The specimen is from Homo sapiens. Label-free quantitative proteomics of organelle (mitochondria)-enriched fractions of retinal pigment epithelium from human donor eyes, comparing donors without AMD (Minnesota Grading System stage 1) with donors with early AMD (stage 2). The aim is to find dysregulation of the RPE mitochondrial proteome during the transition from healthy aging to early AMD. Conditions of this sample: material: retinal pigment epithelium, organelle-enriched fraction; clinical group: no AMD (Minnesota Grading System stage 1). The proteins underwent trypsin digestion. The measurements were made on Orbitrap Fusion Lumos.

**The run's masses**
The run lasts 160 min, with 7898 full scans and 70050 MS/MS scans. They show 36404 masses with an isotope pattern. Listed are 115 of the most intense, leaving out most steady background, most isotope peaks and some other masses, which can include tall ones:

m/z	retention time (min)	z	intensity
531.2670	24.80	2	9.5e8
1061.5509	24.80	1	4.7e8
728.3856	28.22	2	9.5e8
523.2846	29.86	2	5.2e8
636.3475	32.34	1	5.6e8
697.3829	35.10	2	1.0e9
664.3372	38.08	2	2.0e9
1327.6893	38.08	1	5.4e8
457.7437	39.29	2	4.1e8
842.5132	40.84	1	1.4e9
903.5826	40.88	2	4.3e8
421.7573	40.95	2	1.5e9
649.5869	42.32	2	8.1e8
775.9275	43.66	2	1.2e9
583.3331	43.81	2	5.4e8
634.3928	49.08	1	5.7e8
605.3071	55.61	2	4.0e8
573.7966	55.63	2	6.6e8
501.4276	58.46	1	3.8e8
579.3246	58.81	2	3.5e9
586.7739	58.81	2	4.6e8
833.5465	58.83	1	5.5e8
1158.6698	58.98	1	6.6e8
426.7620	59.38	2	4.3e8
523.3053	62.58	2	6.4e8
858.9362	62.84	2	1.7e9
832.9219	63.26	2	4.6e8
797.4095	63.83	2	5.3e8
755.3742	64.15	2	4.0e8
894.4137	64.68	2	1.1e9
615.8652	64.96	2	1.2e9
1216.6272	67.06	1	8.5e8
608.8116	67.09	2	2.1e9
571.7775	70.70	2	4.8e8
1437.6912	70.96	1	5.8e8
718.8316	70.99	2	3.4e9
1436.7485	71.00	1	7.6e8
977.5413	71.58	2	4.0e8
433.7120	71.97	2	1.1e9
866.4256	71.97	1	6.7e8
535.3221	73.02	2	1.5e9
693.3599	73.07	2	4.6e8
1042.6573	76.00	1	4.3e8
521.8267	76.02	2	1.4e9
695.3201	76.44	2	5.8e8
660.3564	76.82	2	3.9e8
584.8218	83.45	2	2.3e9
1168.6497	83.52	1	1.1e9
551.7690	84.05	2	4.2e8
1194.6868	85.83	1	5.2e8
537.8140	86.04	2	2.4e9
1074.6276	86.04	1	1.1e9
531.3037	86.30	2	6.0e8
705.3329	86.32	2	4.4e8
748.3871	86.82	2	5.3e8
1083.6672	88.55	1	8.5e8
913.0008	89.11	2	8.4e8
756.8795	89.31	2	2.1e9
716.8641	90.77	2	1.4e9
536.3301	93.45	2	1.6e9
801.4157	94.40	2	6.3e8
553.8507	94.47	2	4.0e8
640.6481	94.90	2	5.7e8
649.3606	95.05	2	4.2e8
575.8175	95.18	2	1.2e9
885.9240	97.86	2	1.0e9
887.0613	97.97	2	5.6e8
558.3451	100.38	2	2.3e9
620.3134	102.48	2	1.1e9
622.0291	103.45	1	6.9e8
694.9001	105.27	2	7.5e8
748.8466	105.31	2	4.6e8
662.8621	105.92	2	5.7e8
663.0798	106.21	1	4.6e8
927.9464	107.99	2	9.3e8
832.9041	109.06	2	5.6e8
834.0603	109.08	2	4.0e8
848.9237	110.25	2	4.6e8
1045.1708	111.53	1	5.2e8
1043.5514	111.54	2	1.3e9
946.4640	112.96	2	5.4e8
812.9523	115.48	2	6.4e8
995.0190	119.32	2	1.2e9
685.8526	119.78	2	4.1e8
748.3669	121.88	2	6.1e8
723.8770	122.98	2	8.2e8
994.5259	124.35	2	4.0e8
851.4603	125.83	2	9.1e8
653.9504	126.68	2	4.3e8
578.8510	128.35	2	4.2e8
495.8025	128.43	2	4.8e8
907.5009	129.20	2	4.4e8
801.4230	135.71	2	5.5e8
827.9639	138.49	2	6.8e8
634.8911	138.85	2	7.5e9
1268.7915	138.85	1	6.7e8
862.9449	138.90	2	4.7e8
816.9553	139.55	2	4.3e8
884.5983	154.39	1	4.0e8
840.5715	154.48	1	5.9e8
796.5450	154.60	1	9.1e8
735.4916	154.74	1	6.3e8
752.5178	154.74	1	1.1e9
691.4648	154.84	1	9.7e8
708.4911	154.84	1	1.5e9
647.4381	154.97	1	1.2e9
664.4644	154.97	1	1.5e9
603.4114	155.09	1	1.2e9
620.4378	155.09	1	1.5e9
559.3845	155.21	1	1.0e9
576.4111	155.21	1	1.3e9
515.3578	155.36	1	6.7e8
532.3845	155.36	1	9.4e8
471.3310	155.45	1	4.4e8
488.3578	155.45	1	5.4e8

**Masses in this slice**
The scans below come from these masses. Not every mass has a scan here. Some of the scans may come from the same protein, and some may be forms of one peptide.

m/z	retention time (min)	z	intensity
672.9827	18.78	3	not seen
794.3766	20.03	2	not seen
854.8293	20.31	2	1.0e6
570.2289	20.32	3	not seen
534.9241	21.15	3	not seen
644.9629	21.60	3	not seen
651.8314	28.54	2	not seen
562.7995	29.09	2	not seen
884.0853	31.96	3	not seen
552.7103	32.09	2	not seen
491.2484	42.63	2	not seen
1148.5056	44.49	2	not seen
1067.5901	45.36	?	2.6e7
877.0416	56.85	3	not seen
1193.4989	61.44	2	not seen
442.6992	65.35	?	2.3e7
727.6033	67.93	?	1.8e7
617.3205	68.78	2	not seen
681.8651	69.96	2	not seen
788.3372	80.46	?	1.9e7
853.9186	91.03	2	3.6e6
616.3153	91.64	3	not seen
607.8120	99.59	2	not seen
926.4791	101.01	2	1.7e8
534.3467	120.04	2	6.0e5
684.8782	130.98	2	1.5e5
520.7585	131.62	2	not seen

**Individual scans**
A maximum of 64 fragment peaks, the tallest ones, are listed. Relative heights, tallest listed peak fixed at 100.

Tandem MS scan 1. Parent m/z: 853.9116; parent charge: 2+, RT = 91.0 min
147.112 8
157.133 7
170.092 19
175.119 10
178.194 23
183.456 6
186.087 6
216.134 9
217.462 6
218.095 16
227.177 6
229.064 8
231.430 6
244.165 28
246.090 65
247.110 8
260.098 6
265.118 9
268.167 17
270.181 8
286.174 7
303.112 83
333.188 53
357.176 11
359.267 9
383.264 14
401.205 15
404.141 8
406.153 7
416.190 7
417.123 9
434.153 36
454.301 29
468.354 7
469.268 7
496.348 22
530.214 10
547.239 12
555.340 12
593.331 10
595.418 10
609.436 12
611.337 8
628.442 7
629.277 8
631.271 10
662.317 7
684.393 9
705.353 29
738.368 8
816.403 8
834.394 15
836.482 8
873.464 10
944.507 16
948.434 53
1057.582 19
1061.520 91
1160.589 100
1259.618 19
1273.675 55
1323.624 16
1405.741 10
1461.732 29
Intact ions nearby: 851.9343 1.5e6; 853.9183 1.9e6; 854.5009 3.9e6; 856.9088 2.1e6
Assignments: {"175.12": "y1", "333.19": "y3", "705.35": "y7", "834.39": "y8", "948.43": "y9", "1061.52": "y10", "1160.59": "y11", "1273.68": "y12", "1461.73": "y14", "246.09": "b2", "303.11": "b3", "434.15": "b4", "547.24": "b5", "1259.62": "b12", "229.06": "b2-NH3", "417.12": "b4-NH3", "530.21": "b5-NH3", "629.28": "b6-NH3", "218.10": "a2", "357.18": "INE internal"}
Call: NMGMIVINEGSLDGTR
Assignment confidence: 99%
From: Phospholipid-transporting ATPase IA (ATP8A1, Q9Y2Q0)

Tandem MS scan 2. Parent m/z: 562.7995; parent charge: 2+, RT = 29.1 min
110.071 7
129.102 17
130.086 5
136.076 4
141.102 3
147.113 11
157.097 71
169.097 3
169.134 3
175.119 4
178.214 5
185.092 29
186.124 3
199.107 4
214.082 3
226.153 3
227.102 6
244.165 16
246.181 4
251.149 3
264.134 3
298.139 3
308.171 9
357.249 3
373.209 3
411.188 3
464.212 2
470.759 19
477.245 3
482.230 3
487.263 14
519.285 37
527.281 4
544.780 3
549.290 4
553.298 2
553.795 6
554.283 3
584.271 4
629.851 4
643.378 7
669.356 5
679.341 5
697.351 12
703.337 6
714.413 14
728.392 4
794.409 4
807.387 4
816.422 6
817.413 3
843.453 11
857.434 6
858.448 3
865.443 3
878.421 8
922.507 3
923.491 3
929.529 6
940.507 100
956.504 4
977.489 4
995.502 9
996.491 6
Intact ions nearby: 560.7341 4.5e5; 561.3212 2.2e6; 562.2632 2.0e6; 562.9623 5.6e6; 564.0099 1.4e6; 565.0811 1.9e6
Assignments: {"147.11": "y1", "244.17": "y2", "357.25": "y3", "643.38": "y6", "714.41": "y7", "843.45": "y8", "940.51": "y9", "470.76": "y9++", "519.29": "y10++", "185.09": "b2", "411.19": "b4", "129.10": "y1-H2O", "130.09": "y1-NH3", "226.15": "y2-H2O", "923.49": "y9-NH3", "264.13": "b3-H2O", "464.21": "b5-H2O", "157.10": "a2", "553.80": "prec-H2O++", "554.28": "prec-NH3++", "199.11": "PE-CO internal", "227.10": "PE internal", "298.14": "PEA internal", "584.27": "PEAGTQ internal"}
Call: SPPEAGTQLPK
Assignment confidence: 99%
From: Protein GPR107 (GPR107, Q5VW38)
Probably mixed in: KGTDELYAVK, charge 2, m/z 562.30; its peaks: b2 186.12, y2 246.18, b7 807.39, b8 878.42, b9 977.49, y9 995.50

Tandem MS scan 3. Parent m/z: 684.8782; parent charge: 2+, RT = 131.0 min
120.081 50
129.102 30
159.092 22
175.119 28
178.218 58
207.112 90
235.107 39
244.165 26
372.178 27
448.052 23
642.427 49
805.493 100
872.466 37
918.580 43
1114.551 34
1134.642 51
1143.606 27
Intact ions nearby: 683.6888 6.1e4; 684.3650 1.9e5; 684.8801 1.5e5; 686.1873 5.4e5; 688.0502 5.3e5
Assignments: {"175.12": "y1", "642.43": "y5", "805.49": "y6", "918.58": "y7", "1134.64": "y9", "235.11": "b2", "207.11": "a2", "120.08": "immonium F"}
Call: SFTDLYIQIIR
Assignment confidence: 99%
From: Atypical kinase COQ8A, mitochondrial (COQ8A, Q8NI60)

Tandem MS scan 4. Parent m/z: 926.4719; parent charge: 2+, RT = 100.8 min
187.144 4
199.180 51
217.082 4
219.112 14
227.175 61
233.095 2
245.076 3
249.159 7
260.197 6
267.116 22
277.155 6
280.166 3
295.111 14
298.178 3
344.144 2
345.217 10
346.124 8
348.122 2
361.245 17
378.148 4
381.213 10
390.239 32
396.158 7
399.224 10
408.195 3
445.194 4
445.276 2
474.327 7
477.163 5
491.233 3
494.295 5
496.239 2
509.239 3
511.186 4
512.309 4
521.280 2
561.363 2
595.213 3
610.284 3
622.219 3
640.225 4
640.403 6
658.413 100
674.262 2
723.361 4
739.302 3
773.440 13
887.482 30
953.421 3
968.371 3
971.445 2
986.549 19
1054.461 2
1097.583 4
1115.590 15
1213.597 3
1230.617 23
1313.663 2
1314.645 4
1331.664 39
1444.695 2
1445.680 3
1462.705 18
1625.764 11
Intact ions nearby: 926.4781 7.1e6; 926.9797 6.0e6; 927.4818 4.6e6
Assignments: {"260.20": "y2", "361.25": "y3", "474.33": "y4", "561.36": "y5", "658.41": "y6", "773.44": "y7", "887.48": "y8", "986.55": "y9", "1115.59": "y10", "1230.62": "y11", "1331.66": "y12", "1462.71": "y13", "1625.76": "y14", "227.18": "b2", "390.24": "b3", "521.28": "b4", "640.40": "y6-H2O", "1097.58": "y10-H2O", "1213.60": "y11-NH3", "1313.66": "y12-H2O", "1314.65": "y12-NH3", "1444.70": "y13-H2O", "1445.68": "y13-NH3", "199.18": "a2", "217.08": "TD internal", "233.10": "MT internal", "245.08": "DE internal", "249.16": "LY-CO internal", "267.12": "YM-CO internal", "277.16": "LY internal", "280.17": "PSL-H2O internal", "295.11": "YM internal", "298.18": "PSL internal", "344.14": "DEV internal", "346.12": "TDE internal", "348.12": "MTD internal", "378.15": "YMT-H2O internal", "396.16": "YMT internal", "399.22": "PSLT internal", "408.20": "LYM internal", "445.19": "TDEV internal", "477.16": "MTDE internal", "509.24": "LYMT internal", "511.19": "YMTD internal", "512.31": "PSLTI internal"}
Call: ILYMTDEVNDPSLTIK
Assignment confidence: 99%
From: Cytochrome c oxidase subunit 2 (MT-CO2, P00403)

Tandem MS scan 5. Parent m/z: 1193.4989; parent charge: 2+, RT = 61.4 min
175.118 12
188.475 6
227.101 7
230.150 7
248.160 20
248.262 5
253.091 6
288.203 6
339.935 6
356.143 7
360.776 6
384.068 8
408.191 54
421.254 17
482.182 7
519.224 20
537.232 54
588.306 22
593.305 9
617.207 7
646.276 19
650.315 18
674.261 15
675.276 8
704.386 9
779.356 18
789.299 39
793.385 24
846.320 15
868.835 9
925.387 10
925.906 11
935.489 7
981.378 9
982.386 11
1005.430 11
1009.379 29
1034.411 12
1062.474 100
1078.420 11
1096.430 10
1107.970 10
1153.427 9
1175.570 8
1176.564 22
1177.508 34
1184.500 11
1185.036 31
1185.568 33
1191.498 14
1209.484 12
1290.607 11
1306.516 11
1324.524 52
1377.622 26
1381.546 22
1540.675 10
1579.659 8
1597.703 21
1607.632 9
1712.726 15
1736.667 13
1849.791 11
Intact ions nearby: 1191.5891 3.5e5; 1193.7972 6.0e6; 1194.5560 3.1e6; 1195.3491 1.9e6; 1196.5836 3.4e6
Assignments: {"248.16": "y2", "408.19": "y3", "537.23": "y4", "650.32": "y5", "779.36": "y6", "1062.47": "y9", "1177.51": "y10", "1290.61": "y11", "1377.62": "y12", "1540.68": "y13", "1597.70": "y14", "1712.73": "y15", "1005.43": "y17++", "674.26": "b6", "789.30": "b7", "846.32": "b8", "1009.38": "b9", "1096.43": "b10", "1209.48": "b11", "1324.52": "b12", "1381.55": "b13", "1607.63": "b15", "1736.67": "b16", "868.84": "b16++", "1849.79": "b17", "925.39": "b17++", "230.15": "y2-H2O", "519.22": "y4-H2O", "1078.42": "b10-H2O", "1191.50": "b11-H2O", "1306.52": "b12-H2O", "646.28": "a6", "1184.50": "prec-H2O++", "227.10": "PE internal", "253.09": "HD internal", "356.14": "PEE internal"}
Call: ATFGC(+57.02)HDGYSLDGPEEIEC(+57.02)TK
Assignment confidence: 99%
From: Beta-2-glycoprotein 1 (APOH, P02749)

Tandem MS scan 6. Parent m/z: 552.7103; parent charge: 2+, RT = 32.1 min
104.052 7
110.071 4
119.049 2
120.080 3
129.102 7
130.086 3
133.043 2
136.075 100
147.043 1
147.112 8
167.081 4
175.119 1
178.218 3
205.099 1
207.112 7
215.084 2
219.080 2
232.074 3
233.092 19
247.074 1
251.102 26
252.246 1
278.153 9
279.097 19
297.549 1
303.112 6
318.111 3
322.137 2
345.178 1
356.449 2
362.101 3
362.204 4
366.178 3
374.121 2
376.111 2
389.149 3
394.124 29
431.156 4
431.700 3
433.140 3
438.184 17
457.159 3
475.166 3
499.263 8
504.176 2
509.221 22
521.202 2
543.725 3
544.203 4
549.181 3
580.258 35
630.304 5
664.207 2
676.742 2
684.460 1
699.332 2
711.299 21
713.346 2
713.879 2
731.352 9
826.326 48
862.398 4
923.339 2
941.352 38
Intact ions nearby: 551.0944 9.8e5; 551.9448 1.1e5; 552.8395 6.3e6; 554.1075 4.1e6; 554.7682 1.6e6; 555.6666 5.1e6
Assignments: {"147.11": "y1", "278.15": "y2", "438.18": "y3", "509.22": "y4", "580.26": "y5", "711.30": "y6", "826.33": "y7", "941.35": "y8", "279.10": "b2", "394.12": "b3", "129.10": "y1-H2O", "130.09": "y1-NH3", "923.34": "y8-H2O", "376.11": "b3-H2O", "251.10": "a2", "544.20": "prec-NH3++", "219.08": "DM-CO internal", "232.07": "AC(+57.02) internal", "247.07": "DM internal", "303.11": "AAC(+57.02) internal", "318.11": "DMA internal", "362.10": "DDM internal", "389.15": "DMAA internal", "433.14": "DDMA internal", "104.05": "immonium M", "133.04": "immonium C(cam)", "136.08": "immonium Y"}
Call: YDDMAAC(+57.02)MK
Assignment confidence: 99%
From: 14-3-3 protein zeta/delta (YWHAZ, P63104)

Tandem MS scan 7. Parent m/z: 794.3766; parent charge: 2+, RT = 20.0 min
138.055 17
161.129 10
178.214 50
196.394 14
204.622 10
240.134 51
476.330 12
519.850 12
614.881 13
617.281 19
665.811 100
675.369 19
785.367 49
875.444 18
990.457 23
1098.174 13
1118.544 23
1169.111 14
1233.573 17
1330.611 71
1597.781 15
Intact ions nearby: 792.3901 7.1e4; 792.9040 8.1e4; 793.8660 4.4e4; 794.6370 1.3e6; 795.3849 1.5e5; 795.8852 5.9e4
Assignments: {"675.37": "y6", "875.44": "y8", "990.46": "y9", "1118.54": "y10", "1233.57": "y11", "617.28": "y11++", "1330.61": "y12", "665.81": "y12++", "240.13": "b2-H2O", "785.37": "prec-H2O++"}
Call: EKPDQDAEGKAE(+14.02)EK
Assignment confidence: 15%
Other possibilities: EKPDQDAEGKAEE(+14.02)K (15%); EKPDQDAEGKAEEK(+14.02) (5%)
The doubt is over which residue is modified.
From: Brain acid soluble protein 1 (BASP1, P80723), if the peptide is right

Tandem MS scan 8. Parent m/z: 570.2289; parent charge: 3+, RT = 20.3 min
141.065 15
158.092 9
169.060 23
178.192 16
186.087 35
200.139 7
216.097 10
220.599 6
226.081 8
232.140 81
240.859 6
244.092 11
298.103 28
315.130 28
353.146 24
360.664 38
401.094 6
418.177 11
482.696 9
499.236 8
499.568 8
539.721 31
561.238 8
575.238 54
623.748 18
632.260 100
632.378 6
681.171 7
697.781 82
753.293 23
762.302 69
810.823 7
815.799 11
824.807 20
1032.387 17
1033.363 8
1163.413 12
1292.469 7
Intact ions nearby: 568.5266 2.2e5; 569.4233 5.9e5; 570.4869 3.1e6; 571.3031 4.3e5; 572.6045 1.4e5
Assignments: {"232.14": "y2", "360.66": "y6++", "418.18": "y7++", "482.70": "y8++", "539.72": "y9++", "575.24": "y10++", "632.26": "y11++", "697.78": "y12++", "762.30": "y13++", "186.09": "b2", "315.13": "b3", "623.75": "y11-NH3++", "753.29": "y13-H2O++", "169.06": "b2-NH3", "298.10": "b3-NH3", "158.09": "a2", "216.10": "NE-CO internal", "226.08": "NE-H2O internal", "244.09": "NE internal"}
Call: ANEMNANEDC(+57.02)RGDGR
Assignment confidence: 99%
From: Cytochrome P450 4V2 (CYP4V2, Q6ZWL3)

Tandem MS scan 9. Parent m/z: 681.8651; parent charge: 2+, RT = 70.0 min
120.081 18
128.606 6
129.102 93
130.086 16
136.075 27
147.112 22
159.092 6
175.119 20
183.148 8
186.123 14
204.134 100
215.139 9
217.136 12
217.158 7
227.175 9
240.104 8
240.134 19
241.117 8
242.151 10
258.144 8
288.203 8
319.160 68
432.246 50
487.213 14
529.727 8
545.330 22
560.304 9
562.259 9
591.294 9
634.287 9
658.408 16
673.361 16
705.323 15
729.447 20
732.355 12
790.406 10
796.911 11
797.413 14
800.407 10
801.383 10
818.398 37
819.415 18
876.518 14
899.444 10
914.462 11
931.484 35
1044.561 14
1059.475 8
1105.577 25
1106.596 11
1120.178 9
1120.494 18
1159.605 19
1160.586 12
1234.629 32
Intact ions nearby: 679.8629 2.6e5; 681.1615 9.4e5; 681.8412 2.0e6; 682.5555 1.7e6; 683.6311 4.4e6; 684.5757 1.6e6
Assignments: {"147.11": "y1", "204.13": "y2", "319.16": "y3", "432.25": "y4", "545.33": "y5", "658.41": "y6", "729.45": "y7", "876.52": "y8", "1105.58": "y10", "1234.63": "y11", "258.14": "b2", "487.21": "b4", "634.29": "b5", "705.32": "b6", "818.40": "b7", "931.48": "b8", "1044.56": "b9", "1159.61": "b10", "129.10": "y1-H2O", "130.09": "y1-NH3", "186.12": "y2-H2O", "240.13": "b2-H2O", "241.12": "b2-NH3", "800.41": "b7-H2O", "801.38": "b7-NH3", "914.46": "b8-NH3", "790.41": "a7", "673.36": "prec-NH3++", "227.18": "LI internal", "120.08": "immonium F"}
Call: KENDFALIIDGK
Assignment confidence: 99%
From: Phospholipid-transporting ATPase IA (ATP8A1, Q9Y2Q0)

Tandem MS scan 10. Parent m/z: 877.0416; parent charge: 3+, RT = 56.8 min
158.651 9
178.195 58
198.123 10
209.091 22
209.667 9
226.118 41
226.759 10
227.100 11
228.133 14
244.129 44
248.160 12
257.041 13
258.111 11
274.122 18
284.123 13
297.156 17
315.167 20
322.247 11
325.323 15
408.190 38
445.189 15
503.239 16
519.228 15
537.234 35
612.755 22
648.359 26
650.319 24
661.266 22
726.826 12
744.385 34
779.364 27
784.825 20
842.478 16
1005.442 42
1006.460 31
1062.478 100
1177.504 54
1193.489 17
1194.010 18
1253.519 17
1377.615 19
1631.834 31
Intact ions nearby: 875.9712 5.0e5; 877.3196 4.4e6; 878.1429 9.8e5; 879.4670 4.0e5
Compared with scan 5, the neutral mass is about 243.12 Da heavier. Shared peaks include scan 5's y2, y3, y4, y5, y6, y9, y10 and y12.
Assignments: {"248.16": "y2", "408.19": "y3", "537.23": "y4", "650.32": "y5", "779.36": "y6", "1005.44": "y8", "503.24": "y8++", "1062.48": "y9", "1177.50": "y10", "1377.62": "y12", "1193.49": "y21++", "244.13": "b2", "315.17": "b3", "726.83": "b13++", "519.23": "y4-H2O", "226.12": "b2-H2O", "227.10": "b2-NH3", "297.16": "b3-H2O", "661.27": "b12-H2O++", "284.12": "GPE internal"}
Call: DKATFGC(+57.02)HDGYSLDGPEEIEC(+57.02)TK
Assignment confidence: 99%
From: Beta-2-glycoprotein 1 (APOH, P02749)

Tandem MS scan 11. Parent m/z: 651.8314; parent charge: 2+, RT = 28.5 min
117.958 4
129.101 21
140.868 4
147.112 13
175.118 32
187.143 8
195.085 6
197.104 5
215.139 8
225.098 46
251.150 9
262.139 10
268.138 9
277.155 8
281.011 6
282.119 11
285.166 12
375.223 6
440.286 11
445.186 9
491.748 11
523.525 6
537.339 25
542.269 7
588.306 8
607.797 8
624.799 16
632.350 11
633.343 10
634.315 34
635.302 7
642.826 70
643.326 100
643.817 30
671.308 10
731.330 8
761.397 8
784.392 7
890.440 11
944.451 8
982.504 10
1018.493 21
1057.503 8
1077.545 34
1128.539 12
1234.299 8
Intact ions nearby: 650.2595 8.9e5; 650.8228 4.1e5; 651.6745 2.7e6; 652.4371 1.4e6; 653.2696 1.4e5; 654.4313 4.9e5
Assignments: {"175.12": "y1", "632.35": "y5", "761.40": "y6", "890.44": "y7", "1018.49": "y8", "285.17": "b2", "542.27": "b4", "671.31": "b5", "784.39": "b6", "1057.50": "b8", "1128.54": "b9", "268.14": "b2-NH3", "642.83": "prec-H2O++", "643.33": "prec-NH3++"}
Call: QRQEELC(+57.02)LAR
Assignment confidence: 99%
From: Retinol-binding protein 4 (RBP4, P02753)

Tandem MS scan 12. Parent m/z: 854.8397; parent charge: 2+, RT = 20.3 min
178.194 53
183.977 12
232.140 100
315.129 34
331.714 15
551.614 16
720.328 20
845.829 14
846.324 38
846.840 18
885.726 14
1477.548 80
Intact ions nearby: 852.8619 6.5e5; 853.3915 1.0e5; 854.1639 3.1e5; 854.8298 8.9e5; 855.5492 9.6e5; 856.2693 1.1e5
Assignments: {"232.14": "y2", "720.33": "y6", "315.13": "b3", "1477.55": "b13", "845.83": "prec-H2O++", "846.32": "prec-NH3++"}
Call: ANEMNANEDC(+57.02)RGDGR
Assignment confidence: 60%
From: Cytochrome P450 4V2 (CYP4V2, Q6ZWL3), if the peptide is right

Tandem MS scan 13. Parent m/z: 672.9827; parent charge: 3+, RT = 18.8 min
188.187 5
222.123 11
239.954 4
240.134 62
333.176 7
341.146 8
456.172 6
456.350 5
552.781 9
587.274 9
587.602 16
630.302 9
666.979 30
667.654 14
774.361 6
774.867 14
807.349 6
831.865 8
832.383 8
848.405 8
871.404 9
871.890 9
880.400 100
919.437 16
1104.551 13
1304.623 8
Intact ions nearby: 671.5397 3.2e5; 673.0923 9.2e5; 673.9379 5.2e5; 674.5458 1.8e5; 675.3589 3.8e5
Assignments: {"333.18": "y3", "848.41": "y7", "919.44": "y8", "1104.55": "y10", "552.78": "y10++", "1304.62": "y12", "774.36": "y14++", "831.87": "y15++", "880.40": "y16++", "587.27": "y16+++", "871.40": "b16++", "871.89": "y16-NH3++", "240.13": "b2-H2O", "666.98": "prec-H2O+++", "341.15": "PDQ internal", "456.17": "PDQD internal"}
Call: EKPDQDAEGKAEEKEGEK
Assignment confidence: 99%
From: Brain acid soluble protein 1 (BASP1, P80723)

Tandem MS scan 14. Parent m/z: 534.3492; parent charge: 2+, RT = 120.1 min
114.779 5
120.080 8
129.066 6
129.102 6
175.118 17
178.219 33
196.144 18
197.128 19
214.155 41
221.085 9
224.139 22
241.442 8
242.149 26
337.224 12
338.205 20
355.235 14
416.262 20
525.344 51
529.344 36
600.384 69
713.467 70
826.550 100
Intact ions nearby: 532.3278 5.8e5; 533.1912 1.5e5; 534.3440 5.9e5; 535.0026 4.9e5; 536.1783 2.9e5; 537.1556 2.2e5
Assignments: {"175.12": "y1", "416.26": "y3", "529.34": "y4", "600.38": "y5", "713.47": "y6", "826.55": "y7", "242.15": "b2", "355.24": "b3", "224.14": "b2-H2O", "337.22": "b3-H2O", "338.21": "b3-NH3", "214.16": "a2", "525.34": "prec-H2O++"}
Call: QLLLALLQR
Assignment confidence: 99%
From: Serine/threonine-protein kinase ULK1 (ULK1, O75385)

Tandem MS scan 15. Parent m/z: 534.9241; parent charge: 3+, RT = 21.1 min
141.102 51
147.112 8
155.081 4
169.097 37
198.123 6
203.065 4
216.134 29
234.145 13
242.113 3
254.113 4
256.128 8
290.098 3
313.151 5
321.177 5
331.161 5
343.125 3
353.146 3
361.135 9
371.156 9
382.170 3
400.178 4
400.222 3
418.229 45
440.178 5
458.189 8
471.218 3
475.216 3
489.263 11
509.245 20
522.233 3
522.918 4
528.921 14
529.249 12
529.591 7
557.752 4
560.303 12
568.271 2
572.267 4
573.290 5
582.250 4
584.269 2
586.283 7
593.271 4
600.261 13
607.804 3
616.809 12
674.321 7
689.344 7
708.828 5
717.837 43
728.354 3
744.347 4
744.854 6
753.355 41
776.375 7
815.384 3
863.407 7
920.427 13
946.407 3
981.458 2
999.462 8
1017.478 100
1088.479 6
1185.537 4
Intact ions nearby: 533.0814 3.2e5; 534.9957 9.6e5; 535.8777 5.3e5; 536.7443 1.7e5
Assignments: {"147.11": "y1", "234.15": "y2", "321.18": "y3", "418.23": "y4", "489.26": "y5", "560.30": "y6", "689.34": "y7", "776.38": "y8", "863.41": "y9", "920.43": "y10", "1017.48": "y11", "509.25": "y11++", "573.29": "y12++", "616.81": "y13++", "674.32": "y14++", "717.84": "y15++", "753.36": "y16++", "169.10": "b2", "256.13": "b3", "371.16": "b4", "458.19": "b5", "586.28": "b6", "522.23": "b11++", "557.75": "b12++", "1185.54": "b13", "593.27": "b13++", "216.13": "y2-H2O", "400.22": "y4-H2O", "999.46": "y11-H2O", "607.80": "y13-H2O++", "708.83": "y15-H2O++", "744.35": "y16-H2O++", "353.15": "b4-H2O", "440.18": "b5-H2O", "568.27": "b6-H2O", "584.27": "b13-H2O++", "141.10": "a2", "528.92": "prec-H2O+++", "529.25": "prec-NH3+++", "155.08": "PG internal", "203.07": "SD internal", "242.11": "PGS internal", "290.10": "SDS internal", "313.15": "DSK-H2O internal", "331.16": "DSK internal", "361.14": "ASDS internal", "744.85": "y16-H2O++ isotope"}
Call: PASDSKPGSSEAAPSSK
Assignment confidence: 99%
From: Brain acid soluble protein 1 (BASP1, P80723)

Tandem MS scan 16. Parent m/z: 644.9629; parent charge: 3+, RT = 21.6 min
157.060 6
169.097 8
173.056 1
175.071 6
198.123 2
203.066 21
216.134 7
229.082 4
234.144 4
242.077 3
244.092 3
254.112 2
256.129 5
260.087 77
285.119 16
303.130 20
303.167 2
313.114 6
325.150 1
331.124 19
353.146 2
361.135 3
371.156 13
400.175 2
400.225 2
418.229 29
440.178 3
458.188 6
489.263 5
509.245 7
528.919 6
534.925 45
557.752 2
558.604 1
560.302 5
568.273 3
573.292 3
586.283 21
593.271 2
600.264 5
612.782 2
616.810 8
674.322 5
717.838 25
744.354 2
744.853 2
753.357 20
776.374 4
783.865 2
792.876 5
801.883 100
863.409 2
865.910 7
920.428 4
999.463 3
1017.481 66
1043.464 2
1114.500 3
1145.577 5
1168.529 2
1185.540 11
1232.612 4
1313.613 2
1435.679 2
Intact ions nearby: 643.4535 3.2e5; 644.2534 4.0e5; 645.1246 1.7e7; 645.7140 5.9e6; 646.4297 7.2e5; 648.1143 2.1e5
Compared with scan 15, the neutral mass is about 330.12 Da heavier. Shared peaks include scan 15's y10, y11, y11++, y12++, y13++, y14++, y15++ and y16++.
Assignments: {"234.14": "y2", "418.23": "y4", "489.26": "y5", "560.30": "y6", "776.37": "y8", "863.41": "y9", "920.43": "y10", "1017.48": "y11", "509.25": "y11++", "1145.58": "y12", "573.29": "y12++", "1232.61": "y13", "616.81": "y13++", "674.32": "y14++", "717.84": "y15++", "753.36": "y16++", "801.88": "y17++", "558.60": "y18+++", "865.91": "y19++", "203.07": "b2", "260.09": "b3", "331.12": "b4", "216.13": "y2-H2O", "303.17": "y3-H2O", "999.46": "y11-H2O", "744.35": "y16-H2O++", "792.88": "y17-H2O++", "242.08": "b3-H2O", "313.11": "b4-H2O", "175.07": "a2", "303.13": "a4", "169.10": "AP internal", "173.06": "DG internal", "244.09": "DGA internal", "256.13": "PAS internal", "361.14": "ASDS internal", "371.16": "PASD internal", "458.19": "PASDS internal", "586.28": "PASDSK internal", "744.85": "y16-H2O++ isotope"}
Call: SDGAPASDSKPGSSEAAPSSK
Assignment confidence: 99%
From: Brain acid soluble protein 1 (BASP1, P80723)

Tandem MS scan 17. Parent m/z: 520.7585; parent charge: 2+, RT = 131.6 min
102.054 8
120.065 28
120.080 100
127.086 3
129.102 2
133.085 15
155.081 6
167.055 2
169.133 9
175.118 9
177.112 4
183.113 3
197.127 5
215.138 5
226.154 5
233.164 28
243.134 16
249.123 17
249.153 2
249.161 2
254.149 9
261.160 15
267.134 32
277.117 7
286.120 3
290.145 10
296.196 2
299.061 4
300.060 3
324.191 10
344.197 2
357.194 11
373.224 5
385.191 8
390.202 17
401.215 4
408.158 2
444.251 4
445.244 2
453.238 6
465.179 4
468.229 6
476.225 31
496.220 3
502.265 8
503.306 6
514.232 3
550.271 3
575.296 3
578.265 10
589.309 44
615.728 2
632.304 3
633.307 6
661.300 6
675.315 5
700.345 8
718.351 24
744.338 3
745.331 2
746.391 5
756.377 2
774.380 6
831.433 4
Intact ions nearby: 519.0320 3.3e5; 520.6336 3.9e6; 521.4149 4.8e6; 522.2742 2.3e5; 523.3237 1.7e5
Assignments: {"120.07": "y1", "267.13": "y2", "261.16": "b2", "390.20": "b3", "578.27": "b5", "675.32": "b6", "774.38": "b7", "102.05": "y1-H2O", "249.12": "y2-H2O", "445.24": "y4-H2O", "502.27": "y5-H2O", "633.31": "y6-H2O", "756.38": "b7-H2O", "233.16": "a2", "550.27": "a5", "746.39": "a7", "127.09": "GP-CO internal", "155.08": "GP internal", "169.13": "PV-CO internal", "197.13": "PV internal", "254.15": "GPV internal", "277.12": "FE internal", "286.12": "MGP internal", "344.20": "PVF internal", "385.19": "MGPV internal", "401.22": "GPVF internal", "408.16": "FEM internal", "465.18": "FEMG internal", "120.08": "immonium F"}
Call: IFEMGPVFT
Assignment confidence: 99%
From: Cytochrome c oxidase subunit 2 (MT-CO2, P00403)

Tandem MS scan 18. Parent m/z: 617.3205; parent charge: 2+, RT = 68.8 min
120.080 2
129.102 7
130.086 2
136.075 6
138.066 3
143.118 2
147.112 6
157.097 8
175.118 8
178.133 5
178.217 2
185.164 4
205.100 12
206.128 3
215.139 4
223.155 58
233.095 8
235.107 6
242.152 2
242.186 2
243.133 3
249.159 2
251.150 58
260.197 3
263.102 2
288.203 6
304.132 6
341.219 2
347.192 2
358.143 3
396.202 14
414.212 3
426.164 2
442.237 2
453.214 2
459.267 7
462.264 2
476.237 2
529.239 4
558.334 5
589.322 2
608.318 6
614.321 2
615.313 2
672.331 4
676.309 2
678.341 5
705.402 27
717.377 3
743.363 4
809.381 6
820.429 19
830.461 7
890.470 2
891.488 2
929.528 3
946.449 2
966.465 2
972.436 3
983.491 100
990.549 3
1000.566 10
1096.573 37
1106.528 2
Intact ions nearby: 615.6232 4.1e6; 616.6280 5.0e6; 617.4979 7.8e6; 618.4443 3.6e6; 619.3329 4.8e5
Assignments: {"175.12": "y1", "288.20": "y2", "459.27": "y4", "558.33": "y5", "705.40": "y6", "820.43": "y7", "983.49": "y8", "1096.57": "y9", "251.15": "b2", "414.21": "b3", "529.24": "b4", "676.31": "b5", "442.24": "y4-NH3", "966.47": "y8-NH3", "396.20": "b3-H2O", "223.16": "a2", "608.32": "prec-H2O++", "129.10": "VG-CO internal", "157.10": "VG internal", "235.11": "DF-CO internal", "263.10": "DF internal", "426.16": "YDF internal", "120.08": "immonium F", "136.08": "immonium Y"}
Call: HLYDFVGNIR
Assignment confidence: 99%
From: Phospholipid-transporting ATPase IA (ATP8A1, Q9Y2Q0)

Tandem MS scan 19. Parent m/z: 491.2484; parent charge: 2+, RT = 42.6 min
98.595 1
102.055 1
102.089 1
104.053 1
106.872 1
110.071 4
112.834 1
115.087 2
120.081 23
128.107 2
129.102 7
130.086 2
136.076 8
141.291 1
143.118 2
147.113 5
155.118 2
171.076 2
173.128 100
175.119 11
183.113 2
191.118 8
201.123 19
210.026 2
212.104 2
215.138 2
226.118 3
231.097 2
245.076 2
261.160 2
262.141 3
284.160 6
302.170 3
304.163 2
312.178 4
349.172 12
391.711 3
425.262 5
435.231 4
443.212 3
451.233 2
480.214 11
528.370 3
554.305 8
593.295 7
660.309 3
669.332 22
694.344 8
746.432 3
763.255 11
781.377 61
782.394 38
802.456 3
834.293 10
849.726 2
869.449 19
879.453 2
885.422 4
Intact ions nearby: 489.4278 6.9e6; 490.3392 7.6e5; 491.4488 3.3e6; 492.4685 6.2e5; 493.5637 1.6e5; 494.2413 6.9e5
Assignments: {"147.11": "y1", "262.14": "y2", "349.17": "y3", "480.21": "y4", "593.30": "y5", "694.34": "y6", "781.38": "y7", "201.12": "b2", "129.10": "y1-H2O", "130.09": "y1-NH3", "183.11": "b2-H2O", "173.13": "a2", "215.14": "TL internal", "284.16": "IST-H2O internal", "302.17": "IST internal", "104.05": "immonium M"}
Call: SISTLMSDK
Assignment confidence: 99%
From: Anion exchange protein 2 (SLC4A2, P04920)

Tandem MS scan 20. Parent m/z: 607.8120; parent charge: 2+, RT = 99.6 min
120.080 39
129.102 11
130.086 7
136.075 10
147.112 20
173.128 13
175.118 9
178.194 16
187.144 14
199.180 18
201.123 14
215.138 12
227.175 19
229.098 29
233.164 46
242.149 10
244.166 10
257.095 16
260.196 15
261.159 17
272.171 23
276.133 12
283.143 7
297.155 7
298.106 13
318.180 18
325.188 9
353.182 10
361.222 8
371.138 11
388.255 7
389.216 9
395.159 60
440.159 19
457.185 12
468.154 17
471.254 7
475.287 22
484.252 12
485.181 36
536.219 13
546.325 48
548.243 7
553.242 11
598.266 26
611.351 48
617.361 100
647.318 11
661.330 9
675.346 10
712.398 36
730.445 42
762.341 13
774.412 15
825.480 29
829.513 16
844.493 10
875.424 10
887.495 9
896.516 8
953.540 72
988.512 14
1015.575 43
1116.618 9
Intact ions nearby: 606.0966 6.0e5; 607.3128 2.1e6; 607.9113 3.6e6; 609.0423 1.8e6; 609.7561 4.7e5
Assignments: {"147.11": "y1", "260.20": "y2", "388.26": "y3", "475.29": "y4", "546.33": "y5", "617.36": "y6", "730.45": "y7", "844.49": "y8", "257.10": "b2", "371.14": "b3", "485.18": "b4", "598.27": "b5", "129.10": "y1-H2O", "130.09": "y1-NH3", "471.25": "y9-NH3++", "468.15": "b4-NH3", "229.10": "a2", "457.19": "a4"}
Call: C(+39.99)LNNLAASQLK
Assignment confidence: 75%
From: Peptidyl-prolyl cis-trans isomerase FKBP8 (FKBP8, Q14318), if the peptide is right

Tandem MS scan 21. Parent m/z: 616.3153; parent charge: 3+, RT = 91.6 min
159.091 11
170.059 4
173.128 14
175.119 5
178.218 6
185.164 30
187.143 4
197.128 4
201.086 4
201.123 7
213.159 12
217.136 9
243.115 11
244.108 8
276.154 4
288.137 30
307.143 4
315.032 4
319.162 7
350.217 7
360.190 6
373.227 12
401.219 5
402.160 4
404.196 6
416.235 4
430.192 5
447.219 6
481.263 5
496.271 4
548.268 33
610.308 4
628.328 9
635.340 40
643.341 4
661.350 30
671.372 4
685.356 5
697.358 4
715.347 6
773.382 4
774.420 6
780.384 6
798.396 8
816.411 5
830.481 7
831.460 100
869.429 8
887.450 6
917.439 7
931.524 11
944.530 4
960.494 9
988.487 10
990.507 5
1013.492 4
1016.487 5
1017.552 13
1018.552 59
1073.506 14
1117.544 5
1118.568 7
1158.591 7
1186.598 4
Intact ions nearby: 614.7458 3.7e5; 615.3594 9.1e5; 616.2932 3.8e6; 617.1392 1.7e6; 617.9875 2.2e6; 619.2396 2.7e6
Assignments: {"319.16": "y3", "447.22": "y4", "548.27": "y5", "661.35": "y6", "831.46": "y8", "416.24": "y8++", "960.49": "y9", "610.31": "y12++", "213.16": "b2", "350.22": "b3", "481.26": "b4", "628.33": "b5", "715.35": "b6", "816.41": "b7", "887.45": "b8", "1016.49": "b9", "1073.51": "b10", "1186.60": "b11", "430.19": "y4-NH3", "643.34": "y6-H2O", "697.36": "b6-H2O", "798.40": "b7-H2O", "869.43": "b8-H2O", "185.16": "a2", "988.49": "a9", "1158.59": "a11", "201.09": "AE internal", "402.16": "TQGD internal"}
Call: VIHMFSTAEGLLTQGDK
Assignment confidence: 99%
From: 3-keto-steroid reductase/17-beta-hydroxysteroid dehydrogenase 7 (HSD17B7, P56937)

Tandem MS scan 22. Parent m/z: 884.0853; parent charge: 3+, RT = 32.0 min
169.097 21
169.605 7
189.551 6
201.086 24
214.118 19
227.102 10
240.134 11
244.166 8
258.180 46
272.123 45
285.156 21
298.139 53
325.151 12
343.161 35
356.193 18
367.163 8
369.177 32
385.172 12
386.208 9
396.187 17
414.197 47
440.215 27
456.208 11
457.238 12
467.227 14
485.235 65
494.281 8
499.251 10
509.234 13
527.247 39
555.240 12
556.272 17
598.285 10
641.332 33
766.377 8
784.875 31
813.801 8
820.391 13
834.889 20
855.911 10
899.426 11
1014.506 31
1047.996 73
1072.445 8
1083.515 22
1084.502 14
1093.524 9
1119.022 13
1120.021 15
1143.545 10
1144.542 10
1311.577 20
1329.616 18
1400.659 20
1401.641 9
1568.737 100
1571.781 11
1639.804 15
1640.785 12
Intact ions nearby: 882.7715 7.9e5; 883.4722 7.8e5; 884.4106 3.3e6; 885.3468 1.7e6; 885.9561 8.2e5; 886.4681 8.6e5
Assignments: {"244.17": "y2", "1014.51": "y9", "1143.55": "y10", "1329.62": "y12", "1400.66": "y13", "1568.74": "y15", "784.88": "y15++", "820.39": "y16++", "855.91": "y17++", "899.43": "y18++", "1048.00": "y21++", "1083.52": "y22++", "1119.02": "y23++", "272.12": "b3", "343.16": "b4", "414.20": "b5", "485.24": "b6", "556.27": "b7", "325.15": "b4-H2O", "396.19": "b5-H2O", "467.23": "b6-H2O", "457.24": "a6", "169.10": "AP internal", "201.09": "AE internal", "214.12": "AAA internal", "227.10": "EP internal", "240.13": "AAP internal", "285.16": "AAAA internal", "298.14": "PAE internal", "369.18": "APAE internal", "385.17": "PAES internal", "456.21": "PAESA internal", "527.25": "PAESAA internal", "555.24": "PAAGEE internal", "1144.54": "y10 isotope"}
Call: AAEAAAAPAESAAPAAGEEPSKEEGE(+14.02)PK
Assignment confidence: 25%
Other possibilities: AAEAAAAPAESAAPAAGEEPSKEE(+14.02)GEPK (25%); AAEAAAAPAESAAPAAGEEPSKE(+14.02)EGEPK (25%); AAEAAAAPAESAAPAAGEEPSKEEGEPK(+14.02) (10%)
The doubt is over which residue is modified.
From: Brain acid soluble protein 1 (BASP1, P80723), if the peptide is right

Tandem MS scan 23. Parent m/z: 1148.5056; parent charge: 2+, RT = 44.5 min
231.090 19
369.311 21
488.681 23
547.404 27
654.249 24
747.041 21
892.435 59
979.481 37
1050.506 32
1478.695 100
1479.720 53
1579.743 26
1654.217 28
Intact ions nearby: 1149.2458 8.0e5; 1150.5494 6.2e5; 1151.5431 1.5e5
Assignments: {"892.44": "y7", "1050.51": "y9", "1478.70": "y13", "1579.74": "y14"}
Call: ENSQEETPETTASPIEYQDK
Assignment confidence: 90%
From: Ventricular zone-expressed PH domain-containing protein homolog 1 (VEPH1, Q14D04)

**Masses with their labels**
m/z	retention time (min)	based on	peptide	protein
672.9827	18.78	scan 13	EKPDQDAEGKAEEKEGEK	BASP1
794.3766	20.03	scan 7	EKPDQDAEGKAE(+14.02)EK (only a guess)	BASP1, if the peptide is right
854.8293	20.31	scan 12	ANEMNANEDC(+57.02)RGDGR (uncertain)	CYP4V2, if the peptide is right
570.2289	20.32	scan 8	ANEMNANEDC(+57.02)RGDGR	CYP4V2
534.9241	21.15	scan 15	PASDSKPGSSEAAPSSK	BASP1
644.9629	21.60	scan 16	SDGAPASDSKPGSSEAAPSSK	BASP1
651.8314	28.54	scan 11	QRQEELC(+57.02)LAR	RBP4
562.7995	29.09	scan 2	SPPEAGTQLPK	GPR107
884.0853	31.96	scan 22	AAEAAAAPAESAAPAAGEEPSKEEGE(+14.02)PK (only a guess)	BASP1, if the peptide is right
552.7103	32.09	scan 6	YDDMAAC(+57.02)MK	YWHAZ
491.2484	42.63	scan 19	SISTLMSDK	SLC4A2
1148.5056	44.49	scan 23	ENSQEETPETTASPIEYQDK	VEPH1
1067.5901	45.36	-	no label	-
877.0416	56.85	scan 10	DKATFGC(+57.02)HDGYSLDGPEEIEC(+57.02)TK	APOH
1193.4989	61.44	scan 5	ATFGC(+57.02)HDGYSLDGPEEIEC(+57.02)TK	APOH
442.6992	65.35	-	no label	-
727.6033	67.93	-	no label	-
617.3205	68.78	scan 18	HLYDFVGNIR	ATP8A1
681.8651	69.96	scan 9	KENDFALIIDGK	ATP8A1
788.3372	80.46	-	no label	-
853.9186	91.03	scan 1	NMGMIVINEGSLDGTR	ATP8A1
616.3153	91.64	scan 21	VIHMFSTAEGLLTQGDK	HSD17B7
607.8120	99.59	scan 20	C(+39.99)LNNLAASQLK (uncertain)	FKBP8, if the peptide is right
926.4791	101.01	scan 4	ILYMTDEVNDPSLTIK	MT-CO2
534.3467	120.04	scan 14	QLLLALLQR	ULK1
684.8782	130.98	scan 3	SFTDLYIQIIR	COQ8A
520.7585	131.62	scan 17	IFEMGPVFT	MT-CO2

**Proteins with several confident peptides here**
- Scans 1, 9 and 18: 3 peptides of Phospholipid-transporting ATPase IA (ATP8A1, Q9Y2Q0). These scans cover residues 227-236, 705-720 and 736-747 of its 1164 residues.
- Scans 4 and 17: 2 peptides of Cytochrome c oxidase subunit 2 (MT-CO2, P00403). These scans cover residues 83-98 and 218-226 of its 227 residues.
- Scans 5 and 10: 2 peptides of Beta-2-glycoprotein 1 (APOH, P02749). These scans cover residues 228-250 of its 345 residues.
- Scans 13, 15 and 16: 3 peptides of Brain acid soluble protein 1 (BASP1, P80723). These scans cover residues 56-73 and 164-184 of its 227 residues. Scans 7 and 22 may belong here too.